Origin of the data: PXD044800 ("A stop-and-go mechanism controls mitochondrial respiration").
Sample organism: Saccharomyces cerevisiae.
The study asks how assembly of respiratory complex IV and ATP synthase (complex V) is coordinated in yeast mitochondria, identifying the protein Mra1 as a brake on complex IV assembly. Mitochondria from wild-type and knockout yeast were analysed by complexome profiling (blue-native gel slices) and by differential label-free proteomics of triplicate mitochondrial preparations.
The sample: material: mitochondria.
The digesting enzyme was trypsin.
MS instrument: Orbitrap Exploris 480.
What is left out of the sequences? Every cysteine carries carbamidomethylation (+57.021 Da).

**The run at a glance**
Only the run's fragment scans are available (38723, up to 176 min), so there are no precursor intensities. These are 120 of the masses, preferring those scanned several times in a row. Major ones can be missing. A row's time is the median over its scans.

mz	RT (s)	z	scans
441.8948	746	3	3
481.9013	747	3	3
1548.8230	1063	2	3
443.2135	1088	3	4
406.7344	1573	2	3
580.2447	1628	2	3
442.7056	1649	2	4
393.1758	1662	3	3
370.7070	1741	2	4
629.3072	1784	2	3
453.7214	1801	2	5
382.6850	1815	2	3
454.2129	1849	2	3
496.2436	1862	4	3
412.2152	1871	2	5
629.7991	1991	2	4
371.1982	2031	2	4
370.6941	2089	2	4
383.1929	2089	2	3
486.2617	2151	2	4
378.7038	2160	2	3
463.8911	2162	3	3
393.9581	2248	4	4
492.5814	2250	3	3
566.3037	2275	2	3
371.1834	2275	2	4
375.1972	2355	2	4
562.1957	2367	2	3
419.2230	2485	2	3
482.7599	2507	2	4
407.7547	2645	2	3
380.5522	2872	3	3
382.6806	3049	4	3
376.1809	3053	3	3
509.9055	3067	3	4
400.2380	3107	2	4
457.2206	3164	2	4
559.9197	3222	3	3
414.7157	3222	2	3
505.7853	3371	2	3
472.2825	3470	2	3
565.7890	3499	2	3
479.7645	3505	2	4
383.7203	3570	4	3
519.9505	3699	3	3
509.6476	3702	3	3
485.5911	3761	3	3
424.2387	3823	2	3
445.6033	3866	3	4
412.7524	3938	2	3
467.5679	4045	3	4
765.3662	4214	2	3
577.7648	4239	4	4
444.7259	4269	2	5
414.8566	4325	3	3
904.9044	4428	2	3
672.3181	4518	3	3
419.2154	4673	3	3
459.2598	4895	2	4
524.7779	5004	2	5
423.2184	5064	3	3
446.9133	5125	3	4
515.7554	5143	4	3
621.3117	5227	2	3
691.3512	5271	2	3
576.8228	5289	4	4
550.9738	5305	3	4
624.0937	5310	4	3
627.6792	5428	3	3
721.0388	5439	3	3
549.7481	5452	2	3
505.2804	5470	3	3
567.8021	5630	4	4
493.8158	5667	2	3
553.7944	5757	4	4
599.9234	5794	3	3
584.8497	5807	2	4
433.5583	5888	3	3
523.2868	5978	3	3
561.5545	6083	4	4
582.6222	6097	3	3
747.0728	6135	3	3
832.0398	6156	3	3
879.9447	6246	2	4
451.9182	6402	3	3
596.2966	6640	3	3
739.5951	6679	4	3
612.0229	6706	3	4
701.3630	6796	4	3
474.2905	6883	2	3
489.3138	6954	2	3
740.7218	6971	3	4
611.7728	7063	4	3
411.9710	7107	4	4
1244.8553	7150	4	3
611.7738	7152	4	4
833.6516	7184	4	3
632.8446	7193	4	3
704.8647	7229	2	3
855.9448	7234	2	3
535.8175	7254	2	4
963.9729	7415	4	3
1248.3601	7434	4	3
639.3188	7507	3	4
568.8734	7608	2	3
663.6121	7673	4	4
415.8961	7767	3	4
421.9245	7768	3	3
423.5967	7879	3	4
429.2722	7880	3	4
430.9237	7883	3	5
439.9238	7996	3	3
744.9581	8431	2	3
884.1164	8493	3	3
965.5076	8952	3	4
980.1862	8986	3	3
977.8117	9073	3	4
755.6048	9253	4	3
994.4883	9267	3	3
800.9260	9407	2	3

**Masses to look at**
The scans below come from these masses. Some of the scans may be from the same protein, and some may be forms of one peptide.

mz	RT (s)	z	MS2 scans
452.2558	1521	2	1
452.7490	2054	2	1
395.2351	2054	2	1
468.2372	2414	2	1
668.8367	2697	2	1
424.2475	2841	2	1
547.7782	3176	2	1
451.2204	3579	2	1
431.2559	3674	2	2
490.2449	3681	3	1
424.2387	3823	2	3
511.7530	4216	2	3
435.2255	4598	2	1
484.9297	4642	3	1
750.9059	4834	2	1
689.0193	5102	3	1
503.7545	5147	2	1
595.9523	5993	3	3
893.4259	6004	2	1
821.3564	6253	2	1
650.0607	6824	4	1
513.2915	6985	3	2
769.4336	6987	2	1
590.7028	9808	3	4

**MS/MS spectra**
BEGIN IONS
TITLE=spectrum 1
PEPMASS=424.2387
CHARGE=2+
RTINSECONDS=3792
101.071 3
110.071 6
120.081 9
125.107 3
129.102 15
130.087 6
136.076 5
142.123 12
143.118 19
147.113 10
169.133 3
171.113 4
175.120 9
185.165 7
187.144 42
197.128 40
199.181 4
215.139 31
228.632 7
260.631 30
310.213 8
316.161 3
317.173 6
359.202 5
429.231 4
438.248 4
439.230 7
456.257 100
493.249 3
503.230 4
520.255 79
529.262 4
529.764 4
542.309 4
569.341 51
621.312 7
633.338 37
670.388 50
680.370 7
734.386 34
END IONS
Possible sequences: {"ITLPTM[Oxidation]R": "likely"}
Fragment ions: 175.120 -> y1, 520.255 -> y4, 260.631 -> y4 2+, 633.338 -> y5, 317.173 -> y5 2+, 734.386 -> y6, 215.139 -> b2, 359.202 -> y3-CH4SO, 456.257 -> y4-CH4SO, 503.230 -> y4-NH3, 228.632 -> y4-CH4SO 2+, 569.341 -> y5-CH4SO, 670.388 -> y6-CH4SO, 197.128 -> b2-H2O, 310.213 -> b3-H2O, 187.144 -> a2

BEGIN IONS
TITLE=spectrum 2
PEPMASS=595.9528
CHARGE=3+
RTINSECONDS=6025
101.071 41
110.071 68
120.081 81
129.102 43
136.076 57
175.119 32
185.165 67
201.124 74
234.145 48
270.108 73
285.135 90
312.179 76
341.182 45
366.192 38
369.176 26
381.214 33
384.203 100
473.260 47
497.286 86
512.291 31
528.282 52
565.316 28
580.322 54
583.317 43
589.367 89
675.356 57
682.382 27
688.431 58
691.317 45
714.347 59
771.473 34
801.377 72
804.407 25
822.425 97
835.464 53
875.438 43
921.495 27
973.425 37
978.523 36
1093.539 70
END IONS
Possible sequences: {"HFVITTNGDSGEFFSK": "near certain"}
Fragment ions: 234.145 -> y2, 381.214 -> y3, 528.282 -> y4, 714.347 -> y6, 801.377 -> y7, 973.425 -> y9, 285.135 -> b2, 384.203 -> b3, 497.286 -> b4, 129.102 -> y1-H2O, 366.192 -> b3-H2O, 580.322 -> b5-H2O, 110.071 -> imm. H, 120.081 -> imm. F

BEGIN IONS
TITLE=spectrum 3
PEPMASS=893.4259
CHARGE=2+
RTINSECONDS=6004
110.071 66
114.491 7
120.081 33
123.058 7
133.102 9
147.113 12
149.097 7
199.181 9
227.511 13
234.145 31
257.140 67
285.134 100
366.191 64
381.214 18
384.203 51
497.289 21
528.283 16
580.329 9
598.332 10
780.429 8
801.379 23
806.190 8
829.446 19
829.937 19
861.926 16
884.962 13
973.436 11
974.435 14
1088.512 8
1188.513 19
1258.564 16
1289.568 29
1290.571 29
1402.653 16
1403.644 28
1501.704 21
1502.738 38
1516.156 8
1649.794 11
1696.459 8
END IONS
Same neutral mass as scan 2, in a different charge state and at about the same time. The peaks in common include scan 2's b2, b3, b4, y2, y3, y4, y7 and y9.
Possible sequences: {"HFVITTNGDSGEFFSK": "near certain"}
Fragment ions: 147.113 -> y1, 234.145 -> y2, 381.214 -> y3, 528.283 -> y4, 801.379 -> y7, 973.436 -> y9, 1188.513 -> y11, 1289.568 -> y12, 1402.653 -> y13, 1501.704 -> y14, 285.134 -> b2, 384.203 -> b3, 497.289 -> b4, 598.332 -> b5, 1258.564 -> b12, 366.191 -> b3-H2O, 580.329 -> b5-H2O, 257.140 -> a2, 110.071 -> imm. H, 120.081 -> imm. F, 1290.571 -> y12 isotope

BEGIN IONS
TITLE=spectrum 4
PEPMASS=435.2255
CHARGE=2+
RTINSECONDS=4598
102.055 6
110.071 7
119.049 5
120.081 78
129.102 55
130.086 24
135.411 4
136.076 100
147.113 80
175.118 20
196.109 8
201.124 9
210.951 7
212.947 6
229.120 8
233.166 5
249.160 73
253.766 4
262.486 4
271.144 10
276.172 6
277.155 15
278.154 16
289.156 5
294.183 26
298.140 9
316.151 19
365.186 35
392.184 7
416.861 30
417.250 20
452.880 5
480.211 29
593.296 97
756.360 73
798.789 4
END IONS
Possible sequences: {"LYLDSMK": "near certain"}
Fragment ions: 147.113 -> y1, 278.154 -> y2, 365.186 -> y3, 480.211 -> y4, 593.296 -> y5, 756.360 -> y6, 277.155 -> b2, 129.102 -> y1-H2O, 130.086 -> y1-NH3, 249.160 -> a2, 201.124 -> int(LD-CO), 229.120 -> int(LD), 298.140 -> int(LDS-H2O), 316.151 -> int(LDS), 392.184 -> int(YLD), 136.076 -> imm. Y

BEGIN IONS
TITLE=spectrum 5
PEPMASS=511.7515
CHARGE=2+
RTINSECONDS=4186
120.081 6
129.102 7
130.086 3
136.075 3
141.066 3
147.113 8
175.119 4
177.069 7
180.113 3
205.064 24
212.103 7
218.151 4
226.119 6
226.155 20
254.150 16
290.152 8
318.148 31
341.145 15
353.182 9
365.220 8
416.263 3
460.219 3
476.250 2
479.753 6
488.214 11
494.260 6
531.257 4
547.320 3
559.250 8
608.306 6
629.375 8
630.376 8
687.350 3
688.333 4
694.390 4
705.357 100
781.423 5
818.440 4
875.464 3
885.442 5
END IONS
Possible sequences: {"M[Oxidation]GIPNEFAK": "near certain"}
Fragment ions: 147.113 -> y1, 218.151 -> y2, 365.220 -> y3, 494.260 -> y4, 608.306 -> y5, 705.357 -> y6, 353.182 -> y6 2+, 818.440 -> y7, 875.464 -> y8, 205.064 -> b2, 318.148 -> b3, 129.102 -> y1-H2O, 130.086 -> y1-NH3, 476.250 -> y4-H2O, 687.350 -> y6-H2O, 688.333 -> y6-NH3, 141.066 -> b2-CH4SO, 254.150 -> b3-CH4SO, 177.069 -> a2, 290.152 -> a3, 479.753 -> p-CH4SO 2+, 212.103 -> int(PN), 341.145 -> int(PNE), 488.214 -> int(PNEF), 559.250 -> int(PNEFA), 120.081 -> imm. F

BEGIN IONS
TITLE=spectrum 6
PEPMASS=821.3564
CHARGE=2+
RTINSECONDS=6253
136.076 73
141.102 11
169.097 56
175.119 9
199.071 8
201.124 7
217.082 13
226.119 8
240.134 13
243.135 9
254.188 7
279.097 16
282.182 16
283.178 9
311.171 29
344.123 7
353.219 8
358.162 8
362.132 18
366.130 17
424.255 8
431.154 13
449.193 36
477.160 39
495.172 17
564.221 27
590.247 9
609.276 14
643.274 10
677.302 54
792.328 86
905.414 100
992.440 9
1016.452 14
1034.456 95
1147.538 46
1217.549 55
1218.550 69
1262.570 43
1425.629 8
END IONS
Possible sequences: {"ESYDLELDIDNCR": "near certain"}
Fragment ions: 175.119 -> y1, 449.193 -> y3, 564.221 -> y4, 677.302 -> y5, 792.328 -> y6, 905.414 -> y7, 1034.456 -> y8, 1147.538 -> y9, 1262.570 -> y10, 1425.629 -> y11, 217.082 -> b2, 495.172 -> b4, 1016.452 -> y8-H2O, 199.071 -> b2-H2O, 362.132 -> b3-H2O, 477.160 -> b4-H2O, 590.247 -> b5-H2O, 243.135 -> int(LE), 279.097 -> int(YD), 358.162 -> int(DLE), 366.130 -> int(SYD), 136.076 -> imm. Y

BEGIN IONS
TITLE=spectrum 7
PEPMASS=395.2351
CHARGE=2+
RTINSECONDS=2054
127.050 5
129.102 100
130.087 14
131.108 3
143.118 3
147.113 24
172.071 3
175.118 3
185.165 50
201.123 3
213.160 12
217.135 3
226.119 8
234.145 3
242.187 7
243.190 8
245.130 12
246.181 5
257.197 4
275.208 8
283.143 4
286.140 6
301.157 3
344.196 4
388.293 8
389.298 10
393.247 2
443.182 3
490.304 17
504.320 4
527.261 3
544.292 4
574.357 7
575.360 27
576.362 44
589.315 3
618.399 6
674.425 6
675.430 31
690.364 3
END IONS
Possible sequences: {"GNKPFVK": "near certain"}
Fragment ions: 147.113 -> y1, 246.181 -> y2, 393.247 -> y3, 490.304 -> y4, 618.399 -> y5, 172.071 -> b2, 544.292 -> b5, 129.102 -> y1-H2O, 130.087 -> y1-NH3, 283.143 -> b3-NH3, 527.261 -> b5-NH3

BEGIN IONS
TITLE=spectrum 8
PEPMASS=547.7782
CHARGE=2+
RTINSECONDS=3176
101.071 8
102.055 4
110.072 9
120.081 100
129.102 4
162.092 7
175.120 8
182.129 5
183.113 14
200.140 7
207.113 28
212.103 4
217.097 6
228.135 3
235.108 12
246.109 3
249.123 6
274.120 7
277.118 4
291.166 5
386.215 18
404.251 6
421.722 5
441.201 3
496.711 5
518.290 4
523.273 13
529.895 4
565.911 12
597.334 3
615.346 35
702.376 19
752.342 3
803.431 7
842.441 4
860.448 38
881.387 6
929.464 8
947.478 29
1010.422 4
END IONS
Possible sequences: {"FSGTSPNLGSK": "near certain"}
Fragment ions: 291.166 -> y3, 404.251 -> y4, 518.290 -> y5, 615.346 -> y6, 702.376 -> y7, 803.431 -> y8, 860.448 -> y9, 947.478 -> y10, 235.108 -> b2, 129.102 -> y1-H2O, 597.334 -> y6-H2O, 842.441 -> y9-H2O, 421.722 -> y9-H2O 2+, 929.464 -> y10-H2O, 217.097 -> b2-H2O, 274.120 -> b3-H2O, 207.113 -> a2, 200.140 -> int(NL-CO), 212.103 -> int(PN), 228.135 -> int(NL), 246.109 -> int(SGT), 120.081 -> imm. F

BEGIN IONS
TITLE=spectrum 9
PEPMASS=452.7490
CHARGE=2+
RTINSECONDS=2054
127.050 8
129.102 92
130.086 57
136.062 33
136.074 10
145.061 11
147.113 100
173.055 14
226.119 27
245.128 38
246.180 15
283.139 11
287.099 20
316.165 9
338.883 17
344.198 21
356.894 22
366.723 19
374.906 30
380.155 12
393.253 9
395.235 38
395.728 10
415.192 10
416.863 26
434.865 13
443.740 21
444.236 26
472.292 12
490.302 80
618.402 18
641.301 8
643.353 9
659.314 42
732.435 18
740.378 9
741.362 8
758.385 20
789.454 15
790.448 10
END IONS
Against scan 7, the neutral mass is about 115.03 Da heavier. The peaks in common include that scan's y1, y2, y3, y4 and y5. Shifted by that mass: scan 7's b2 to 287.099 (b3 here), b5 to 659.314 (b6 here).
Possible sequences: {"N[Deamidated]GNKPFVK": "near certain"}
Fragment ions: 147.113 -> y1, 246.180 -> y2, 393.253 -> y3, 490.302 -> y4, 618.402 -> y5, 732.435 -> y6, 366.723 -> y6 2+, 789.454 -> y7, 395.235 -> y7 2+, 173.055 -> b2, 287.099 -> b3, 415.192 -> b4, 659.314 -> b6, 758.385 -> b7, 129.102 -> y1-H2O, 130.086 -> y1-NH3, 472.292 -> y4-H2O, 641.301 -> b6-H2O, 740.378 -> b7-H2O, 741.362 -> b7-NH3, 145.061 -> a2, 443.740 -> p-H2O 2+, 444.236 -> p-NH3 2+, 245.128 -> int(PF), 344.198 -> int(PFV)

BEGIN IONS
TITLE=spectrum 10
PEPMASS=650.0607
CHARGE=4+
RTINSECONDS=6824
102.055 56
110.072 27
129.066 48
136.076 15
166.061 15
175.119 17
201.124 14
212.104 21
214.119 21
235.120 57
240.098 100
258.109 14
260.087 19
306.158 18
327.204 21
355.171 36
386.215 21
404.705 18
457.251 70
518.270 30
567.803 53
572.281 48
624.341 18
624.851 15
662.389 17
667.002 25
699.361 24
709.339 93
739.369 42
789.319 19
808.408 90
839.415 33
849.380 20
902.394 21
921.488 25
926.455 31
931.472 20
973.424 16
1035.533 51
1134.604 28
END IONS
Possible sequences: {"EQEDPHAIAEDDIVNIVHDAPNR": "near certain"}
Fragment ions: 175.119 -> y1, 386.215 -> y3, 457.251 -> y4, 572.281 -> y5, 709.339 -> y6, 355.171 -> y6 2+, 808.408 -> y7, 404.705 -> y7 2+, 921.488 -> y8, 1035.533 -> y9, 518.270 -> y9 2+, 1134.604 -> y10, 567.803 -> y10 2+, 624.341 -> y11 2+, 739.369 -> y13 2+, 839.415 -> y15 2+, 931.472 -> y17 2+, 667.002 -> y18 3+, 699.361 -> y19 3+, 258.109 -> b2, 240.098 -> b2-H2O, 789.319 -> b7-H2O, 902.394 -> b8-H2O, 973.424 -> b9-H2O, 102.055 -> a1, 212.104 -> int(PN), 214.119 -> int(VN), 235.120 -> int(PH), 306.158 -> int(PHA), 327.204 -> int(IVN), 110.072 -> imm. H

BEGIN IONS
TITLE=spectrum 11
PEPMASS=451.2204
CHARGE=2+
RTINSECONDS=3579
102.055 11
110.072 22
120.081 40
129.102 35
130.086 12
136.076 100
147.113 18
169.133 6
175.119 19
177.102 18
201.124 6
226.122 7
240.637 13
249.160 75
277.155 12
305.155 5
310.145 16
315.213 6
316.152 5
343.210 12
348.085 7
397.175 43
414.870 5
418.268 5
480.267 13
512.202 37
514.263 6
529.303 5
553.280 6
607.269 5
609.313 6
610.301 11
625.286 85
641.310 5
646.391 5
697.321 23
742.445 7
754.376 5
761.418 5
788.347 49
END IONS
Against scan 4, this peptide measures about 31.99 Da heavier. The peaks in common include scan 4's b2 and y1. Moved by the same mass: scan 4's y2 to 310.145, y3 to 397.175, y4 to 512.202, y5 to 625.286, y6 to 788.347.
Possible sequences: {"LYLDSM[Dioxidation]K": "very likely"}
Fragment ions: 147.113 -> y1, 310.145 -> y2, 397.175 -> y3, 512.202 -> y4, 625.286 -> y5, 788.347 -> y6, 277.155 -> b2, 129.102 -> y1-H2O, 130.086 -> y1-NH3, 249.160 -> a2, 316.152 -> int(LDS), 136.076 -> imm. Y

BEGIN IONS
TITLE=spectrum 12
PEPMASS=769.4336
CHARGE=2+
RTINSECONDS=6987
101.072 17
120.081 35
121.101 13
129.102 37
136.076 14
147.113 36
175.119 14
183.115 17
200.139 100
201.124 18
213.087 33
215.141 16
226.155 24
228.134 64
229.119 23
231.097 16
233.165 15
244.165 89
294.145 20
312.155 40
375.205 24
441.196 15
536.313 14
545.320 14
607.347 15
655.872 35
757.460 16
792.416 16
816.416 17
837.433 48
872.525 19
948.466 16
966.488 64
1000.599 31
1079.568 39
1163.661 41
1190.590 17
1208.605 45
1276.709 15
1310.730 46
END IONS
Possible sequences: {"NIFYKDVLTSLPK": "near certain"}
Fragment ions: 147.113 -> y1, 244.165 -> y2, 545.320 -> y5, 872.525 -> y8, 1000.599 -> y9, 1163.661 -> y10, 1310.730 -> y11, 655.872 -> y11 2+, 228.134 -> b2, 375.205 -> b3, 129.102 -> y1-H2O, 226.155 -> y2-H2O, 1276.709 -> b11-H2O, 200.139 -> a2, 201.124 -> int(SL), 215.141 -> int(LT), 120.081 -> imm. F, 136.076 -> imm. Y

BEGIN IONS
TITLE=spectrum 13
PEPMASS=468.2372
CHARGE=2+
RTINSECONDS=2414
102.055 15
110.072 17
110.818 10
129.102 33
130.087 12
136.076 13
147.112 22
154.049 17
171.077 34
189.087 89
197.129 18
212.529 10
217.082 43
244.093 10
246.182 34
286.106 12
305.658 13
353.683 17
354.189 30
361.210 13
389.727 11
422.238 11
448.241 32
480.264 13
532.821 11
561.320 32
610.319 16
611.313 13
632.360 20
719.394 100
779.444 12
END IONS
Possible sequences: {"SESAISDVK": "near certain"}
Fragment ions: 147.112 -> y1, 246.182 -> y2, 361.210 -> y3, 448.241 -> y4, 561.320 -> y5, 632.360 -> y6, 719.394 -> y7, 217.082 -> b2, 129.102 -> y1-H2O, 130.087 -> y1-NH3, 286.106 -> b3-H2O, 189.087 -> a2, 102.055 -> imm. E

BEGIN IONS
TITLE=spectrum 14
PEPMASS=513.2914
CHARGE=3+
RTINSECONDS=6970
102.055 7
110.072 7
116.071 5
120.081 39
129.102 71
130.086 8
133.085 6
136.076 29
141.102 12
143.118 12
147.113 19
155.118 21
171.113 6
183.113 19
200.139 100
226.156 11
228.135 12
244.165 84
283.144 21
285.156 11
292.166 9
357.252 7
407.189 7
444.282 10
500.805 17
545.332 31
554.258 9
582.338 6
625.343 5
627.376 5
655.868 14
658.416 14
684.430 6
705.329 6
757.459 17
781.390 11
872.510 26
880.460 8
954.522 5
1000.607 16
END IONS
The same neutral mass as scan 12, in a different charge state and at about the same time. Recurring here: scan 12's b2, y1, y2, y5, y8, y9 and y11 2+.
Possible sequences: {"NIFYKDVLTSLPK": "near certain"}
Fragment ions: 147.113 -> y1, 244.165 -> y2, 357.252 -> y3, 444.282 -> y4, 545.332 -> y5, 658.416 -> y6, 872.510 -> y8, 1000.607 -> y9, 500.805 -> y9 2+, 582.338 -> y10 2+, 655.868 -> y11 2+, 228.135 -> b2, 781.390 -> b6, 880.460 -> b7, 129.102 -> y1-H2O, 130.086 -> y1-NH3, 226.156 -> y2-H2O, 200.139 -> a2, 292.166 -> int(YK), 554.258 -> int(FYKD), 120.081 -> imm. F, 136.076 -> imm. Y

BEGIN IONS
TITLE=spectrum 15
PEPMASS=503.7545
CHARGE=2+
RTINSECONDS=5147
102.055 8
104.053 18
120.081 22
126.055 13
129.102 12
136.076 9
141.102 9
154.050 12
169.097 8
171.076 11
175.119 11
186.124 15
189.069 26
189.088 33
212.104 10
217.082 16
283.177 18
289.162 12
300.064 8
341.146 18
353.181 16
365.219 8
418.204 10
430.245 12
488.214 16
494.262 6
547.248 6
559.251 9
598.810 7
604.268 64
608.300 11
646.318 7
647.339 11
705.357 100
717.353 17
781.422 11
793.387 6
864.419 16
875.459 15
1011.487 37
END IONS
Relative to scan 5, this peptide measures about 15.99 Da lighter. Shared peaks include scan 5's y3, y4, y5, y6, y6 2+ and y8. Shifted by that mass: that scan's b2 to 189.069.
Possible sequences: {"MGIPNEFAK": "near certain"}
Fragment ions: 365.219 -> y3, 494.262 -> y4, 608.300 -> y5, 705.357 -> y6, 353.181 -> y6 2+, 875.459 -> y8, 189.069 -> b2, 129.102 -> y1-H2O, 341.146 -> int(PNE), 488.214 -> int(PNEF), 559.251 -> int(PNEFA), 102.055 -> imm. E, 104.053 -> imm. M, 120.081 -> imm. F

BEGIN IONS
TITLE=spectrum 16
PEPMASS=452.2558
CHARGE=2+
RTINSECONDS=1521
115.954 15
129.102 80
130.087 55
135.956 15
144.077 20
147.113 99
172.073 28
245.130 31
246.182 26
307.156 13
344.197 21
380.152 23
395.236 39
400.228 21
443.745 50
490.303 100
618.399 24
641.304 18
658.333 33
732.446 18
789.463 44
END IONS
Relative to scan 9, the neutral mass is about 0.99 Da lighter. Recurring here: that scan's y1, y2, y4, y5, y6, y7 and y7 2+. Moved by the same mass: scan 9's b2 to 172.073, b6 to 658.333.
Possible sequences: {"NGNKPFVK": "near certain"}
Fragment ions: 147.113 -> y1, 246.182 -> y2, 490.303 -> y4, 618.399 -> y5, 732.446 -> y6, 789.463 -> y7, 395.236 -> y7 2+, 172.073 -> b2, 658.333 -> b6, 129.102 -> y1-H2O, 130.087 -> y1-NH3, 641.304 -> b6-NH3, 144.077 -> a2, 443.745 -> p-NH3 2+, 245.130 -> int(PF), 344.197 -> int(PFV)

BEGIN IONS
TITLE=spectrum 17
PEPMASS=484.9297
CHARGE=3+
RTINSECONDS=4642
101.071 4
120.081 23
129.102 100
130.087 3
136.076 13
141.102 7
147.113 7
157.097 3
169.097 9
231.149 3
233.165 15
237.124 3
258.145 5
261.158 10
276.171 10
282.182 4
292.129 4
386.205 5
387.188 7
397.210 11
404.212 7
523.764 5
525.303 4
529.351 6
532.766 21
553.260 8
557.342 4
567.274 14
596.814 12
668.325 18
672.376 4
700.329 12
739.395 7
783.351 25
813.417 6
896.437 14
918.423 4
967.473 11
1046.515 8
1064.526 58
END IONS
Possible sequences: {"IFKPALDTYQEK": "near certain"}
Fragment ions: 147.113 -> y1, 404.212 -> y3, 567.274 -> y4, 668.325 -> y5, 783.351 -> y6, 896.437 -> y7, 967.473 -> y8, 1064.526 -> y9, 532.766 -> y9 2+, 596.814 -> y10 2+, 261.158 -> b2, 557.342 -> b5, 129.102 -> y1-H2O, 130.087 -> y1-NH3, 258.145 -> y2-H2O, 386.205 -> y3-H2O, 387.188 -> y3-NH3, 1046.515 -> y9-H2O, 523.764 -> y9-H2O 2+, 233.165 -> a2, 529.351 -> a5, 141.102 -> int(PA-CO), 169.097 -> int(PA), 276.171 -> int(FK), 282.182 -> int(PAL), 292.129 -> int(YQ), 397.210 -> int(PALD), 101.071 -> imm. Q, 120.081 -> imm. F, 136.076 -> imm. Y

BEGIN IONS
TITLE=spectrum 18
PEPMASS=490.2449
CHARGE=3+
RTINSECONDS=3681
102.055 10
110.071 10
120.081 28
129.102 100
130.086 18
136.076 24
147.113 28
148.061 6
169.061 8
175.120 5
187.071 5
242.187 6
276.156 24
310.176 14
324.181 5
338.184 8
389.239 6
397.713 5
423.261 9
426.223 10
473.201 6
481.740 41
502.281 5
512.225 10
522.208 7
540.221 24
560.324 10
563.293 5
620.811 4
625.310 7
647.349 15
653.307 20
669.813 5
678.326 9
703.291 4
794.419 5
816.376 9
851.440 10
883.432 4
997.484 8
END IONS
Possible sequences: {"IN[Deamidated]DKNTEYTLKE": "near certain"}
Fragment ions: 148.061 -> y1, 276.156 -> y2, 389.239 -> y3, 883.432 -> y7, 997.484 -> y8, 563.293 -> y9 2+, 620.811 -> y10 2+, 678.326 -> y11 2+, 816.376 -> b7, 669.813 -> y11-NH3 2+, 102.055 -> imm. E, 136.076 -> imm. Y

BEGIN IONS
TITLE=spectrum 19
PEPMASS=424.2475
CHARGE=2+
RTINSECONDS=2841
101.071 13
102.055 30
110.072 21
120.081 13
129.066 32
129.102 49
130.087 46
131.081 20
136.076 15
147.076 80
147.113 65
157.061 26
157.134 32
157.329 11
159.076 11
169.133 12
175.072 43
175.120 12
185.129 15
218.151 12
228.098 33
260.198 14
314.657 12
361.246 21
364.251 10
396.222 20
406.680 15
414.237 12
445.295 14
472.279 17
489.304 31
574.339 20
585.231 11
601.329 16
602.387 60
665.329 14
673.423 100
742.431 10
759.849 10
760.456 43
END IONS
Possible sequences: {"SSALQTIK": "near certain"}
Fragment ions: 147.113 -> y1, 260.198 -> y2, 361.246 -> y3, 489.304 -> y4, 602.387 -> y5, 673.423 -> y6, 760.456 -> y7, 175.072 -> b2, 129.102 -> y1-H2O, 130.087 -> y1-NH3, 472.279 -> y4-NH3, 157.061 -> b2-H2O, 228.098 -> b3-H2O, 147.076 -> a2, 131.081 -> int(SA-CO), 157.134 -> int(AL-CO), 159.076 -> int(SA), 185.129 -> int(AL), 414.237 -> int(ALQT), 101.071 -> imm. Q

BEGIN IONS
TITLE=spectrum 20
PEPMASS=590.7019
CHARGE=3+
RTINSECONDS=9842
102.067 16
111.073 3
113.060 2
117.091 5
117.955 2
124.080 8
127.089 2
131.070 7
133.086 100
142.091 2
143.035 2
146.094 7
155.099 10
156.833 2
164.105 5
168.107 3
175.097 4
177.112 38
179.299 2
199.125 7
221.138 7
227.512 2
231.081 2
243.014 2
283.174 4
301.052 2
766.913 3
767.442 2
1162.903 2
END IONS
Possible sequences: unknown

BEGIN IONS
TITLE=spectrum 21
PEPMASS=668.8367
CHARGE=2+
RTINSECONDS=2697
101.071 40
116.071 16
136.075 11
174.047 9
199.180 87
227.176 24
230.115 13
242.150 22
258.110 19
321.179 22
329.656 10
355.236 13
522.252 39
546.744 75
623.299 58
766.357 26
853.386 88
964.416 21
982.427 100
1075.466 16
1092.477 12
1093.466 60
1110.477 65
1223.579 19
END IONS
Possible sequences: {"ILQESE[Methyl]TSNSSK": "very likely"}
Fragment ions: 321.179 -> y3, 522.252 -> y5, 623.299 -> y6, 766.357 -> y7, 853.386 -> y8, 982.427 -> y9, 1110.477 -> y10, 1223.579 -> y11, 227.176 -> b2, 355.236 -> b3, 964.416 -> y9-H2O, 1092.477 -> y10-H2O, 1093.466 -> y10-NH3, 546.744 -> y10-H2O 2+, 199.180 -> a2, 230.115 -> int(QE-CO), 242.150 -> int(LQ), 258.110 -> int(QE), 101.071 -> imm. Q

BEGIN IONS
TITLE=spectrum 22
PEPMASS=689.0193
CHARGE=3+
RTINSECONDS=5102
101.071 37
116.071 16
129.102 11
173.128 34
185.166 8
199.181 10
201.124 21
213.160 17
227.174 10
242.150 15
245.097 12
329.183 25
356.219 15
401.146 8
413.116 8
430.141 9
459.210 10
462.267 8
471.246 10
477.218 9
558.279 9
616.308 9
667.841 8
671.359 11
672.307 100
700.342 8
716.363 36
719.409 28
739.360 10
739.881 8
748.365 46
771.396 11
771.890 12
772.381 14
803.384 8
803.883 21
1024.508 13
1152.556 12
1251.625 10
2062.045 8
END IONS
Possible sequences: {"SLQLQPM[Oxidation]VQSW[Dioxidation]KEISSR": "very likely"}
Fragment ions: 462.267 -> y4, 719.409 -> y6, 1024.508 -> y8, 1152.556 -> y9, 1251.625 -> y10, 748.365 -> y12 2+, 201.124 -> b2, 329.183 -> b3, 716.363 -> y12-CH4SO 2+, 739.360 -> y12-H2O 2+, 803.384 -> y13-H2O 2+, 803.883 -> y13-NH3 2+, 173.128 -> a2, 101.071 -> imm. Q

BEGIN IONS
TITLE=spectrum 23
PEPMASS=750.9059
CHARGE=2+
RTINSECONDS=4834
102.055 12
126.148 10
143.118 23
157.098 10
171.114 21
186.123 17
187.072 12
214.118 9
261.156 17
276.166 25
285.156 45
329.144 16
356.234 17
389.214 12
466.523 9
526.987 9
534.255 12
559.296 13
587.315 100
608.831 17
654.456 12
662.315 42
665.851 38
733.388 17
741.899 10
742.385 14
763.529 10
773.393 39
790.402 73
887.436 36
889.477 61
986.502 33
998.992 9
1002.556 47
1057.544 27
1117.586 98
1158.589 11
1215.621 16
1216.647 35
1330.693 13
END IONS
Possible sequences: {"GLNVDLVKQEETR": "near certain"}
Fragment ions: 276.166 -> y2, 534.255 -> y4, 662.315 -> y5, 790.402 -> y6, 889.477 -> y7, 1002.556 -> y8, 1117.586 -> y9, 559.296 -> y9 2+, 1216.647 -> y10, 608.831 -> y10 2+, 1330.693 -> y11, 665.851 -> y11 2+, 171.114 -> b2, 285.156 -> b3, 143.118 -> a2, 741.899 -> p-H2O 2+, 742.385 -> p-NH3 2+, 186.123 -> int(NV-CO), 214.118 -> int(NV), 329.144 -> int(NVD), 102.055 -> imm. E

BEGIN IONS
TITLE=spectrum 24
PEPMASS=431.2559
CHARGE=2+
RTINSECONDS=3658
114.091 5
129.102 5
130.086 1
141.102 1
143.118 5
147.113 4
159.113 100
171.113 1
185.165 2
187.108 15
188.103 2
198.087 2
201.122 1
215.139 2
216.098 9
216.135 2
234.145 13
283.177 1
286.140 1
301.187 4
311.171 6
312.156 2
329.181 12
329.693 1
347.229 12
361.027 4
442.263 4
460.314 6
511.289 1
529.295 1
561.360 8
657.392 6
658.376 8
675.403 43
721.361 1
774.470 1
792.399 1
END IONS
Possible sequences: {"SVNTLLSK": "near certain"}
Fragment ions: 147.113 -> y1, 234.145 -> y2, 347.229 -> y3, 460.314 -> y4, 561.360 -> y5, 675.403 -> y6, 774.470 -> y7, 187.108 -> b2, 129.102 -> y1-H2O, 130.086 -> y1-NH3, 216.135 -> y2-H2O, 657.392 -> y6-H2O, 658.376 -> y6-NH3, 329.693 -> y6-NH3 2+, 159.113 -> a2, 188.103 -> int(NT-CO), 198.087 -> int(NT-H2O), 201.122 -> int(LS), 215.139 -> int(TL), 216.098 -> int(NT), 311.171 -> int(NTL-H2O), 329.181 -> int(NTL), 442.263 -> int(NTLL)

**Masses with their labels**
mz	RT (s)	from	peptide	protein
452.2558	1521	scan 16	NGNKPFVK	MRX9
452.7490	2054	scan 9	N[Deamidated]GNKPFVK	MRX9
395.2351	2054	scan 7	GNKPFVK	MRX9
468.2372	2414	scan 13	SESAISDVK	MFM1
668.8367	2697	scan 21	ILQESE[Methyl]TSNSSK	MRX9
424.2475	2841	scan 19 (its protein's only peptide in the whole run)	SSALQTIK	TAM41 (rests on one peptide)
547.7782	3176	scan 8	FSGTSPNLGSK	FMP33
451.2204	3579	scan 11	LYLDSM[Dioxidation]K	MRX9
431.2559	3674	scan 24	SVNTLLSK	MRX9
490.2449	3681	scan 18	IN[Deamidated]DKNTEYTLKE	MRX9
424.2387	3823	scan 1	ITLPTM[Oxidation]R (uncertain)	MRX9, if the peptide is right
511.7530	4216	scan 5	M[Oxidation]GIPNEFAK	MRX9
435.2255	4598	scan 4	LYLDSMK	MRX9
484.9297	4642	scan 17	IFKPALDTYQEK	FMP33
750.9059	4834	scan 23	GLNVDLVKQEETR	MRX9
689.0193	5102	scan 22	SLQLQPM[Oxidation]VQSW[Dioxidation]KEISSR	MRX9
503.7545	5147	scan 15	MGIPNEFAK	MRX9
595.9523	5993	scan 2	HFVITTNGDSGEFFSK	MRX9
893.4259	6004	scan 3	HFVITTNGDSGEFFSK	MRX9
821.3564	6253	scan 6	ESYDLELDIDNCR	MRX9
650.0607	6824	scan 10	EQEDPHAIAEDDIVNIVHDAPNR	FMP33
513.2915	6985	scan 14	NIFYKDVLTSLPK	MRX9
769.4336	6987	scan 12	NIFYKDVLTSLPK	MRX9
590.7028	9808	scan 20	unassigned	-

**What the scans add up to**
- Scans 2, 3, 4, 5, 6, 7, 9, 11, 12, 14, 15, 16, 18, 21, 22, 23 and 24: 12 peptides of MIOREX complex component 9 (MRX9, Q07349). These scans cover residues 117-124, 178-190, 202-240, 277-289, 307-313, 359-370, 380-403 and 409-420 of its 420 residues. Scan 1 may belong here too.
- Scans 8, 10 and 17: 3 peptides of Mitochondrial membrane protein FMP33 (FMP33, P46998). These scans cover residues 16-26 and 63-97 of its 180 residues.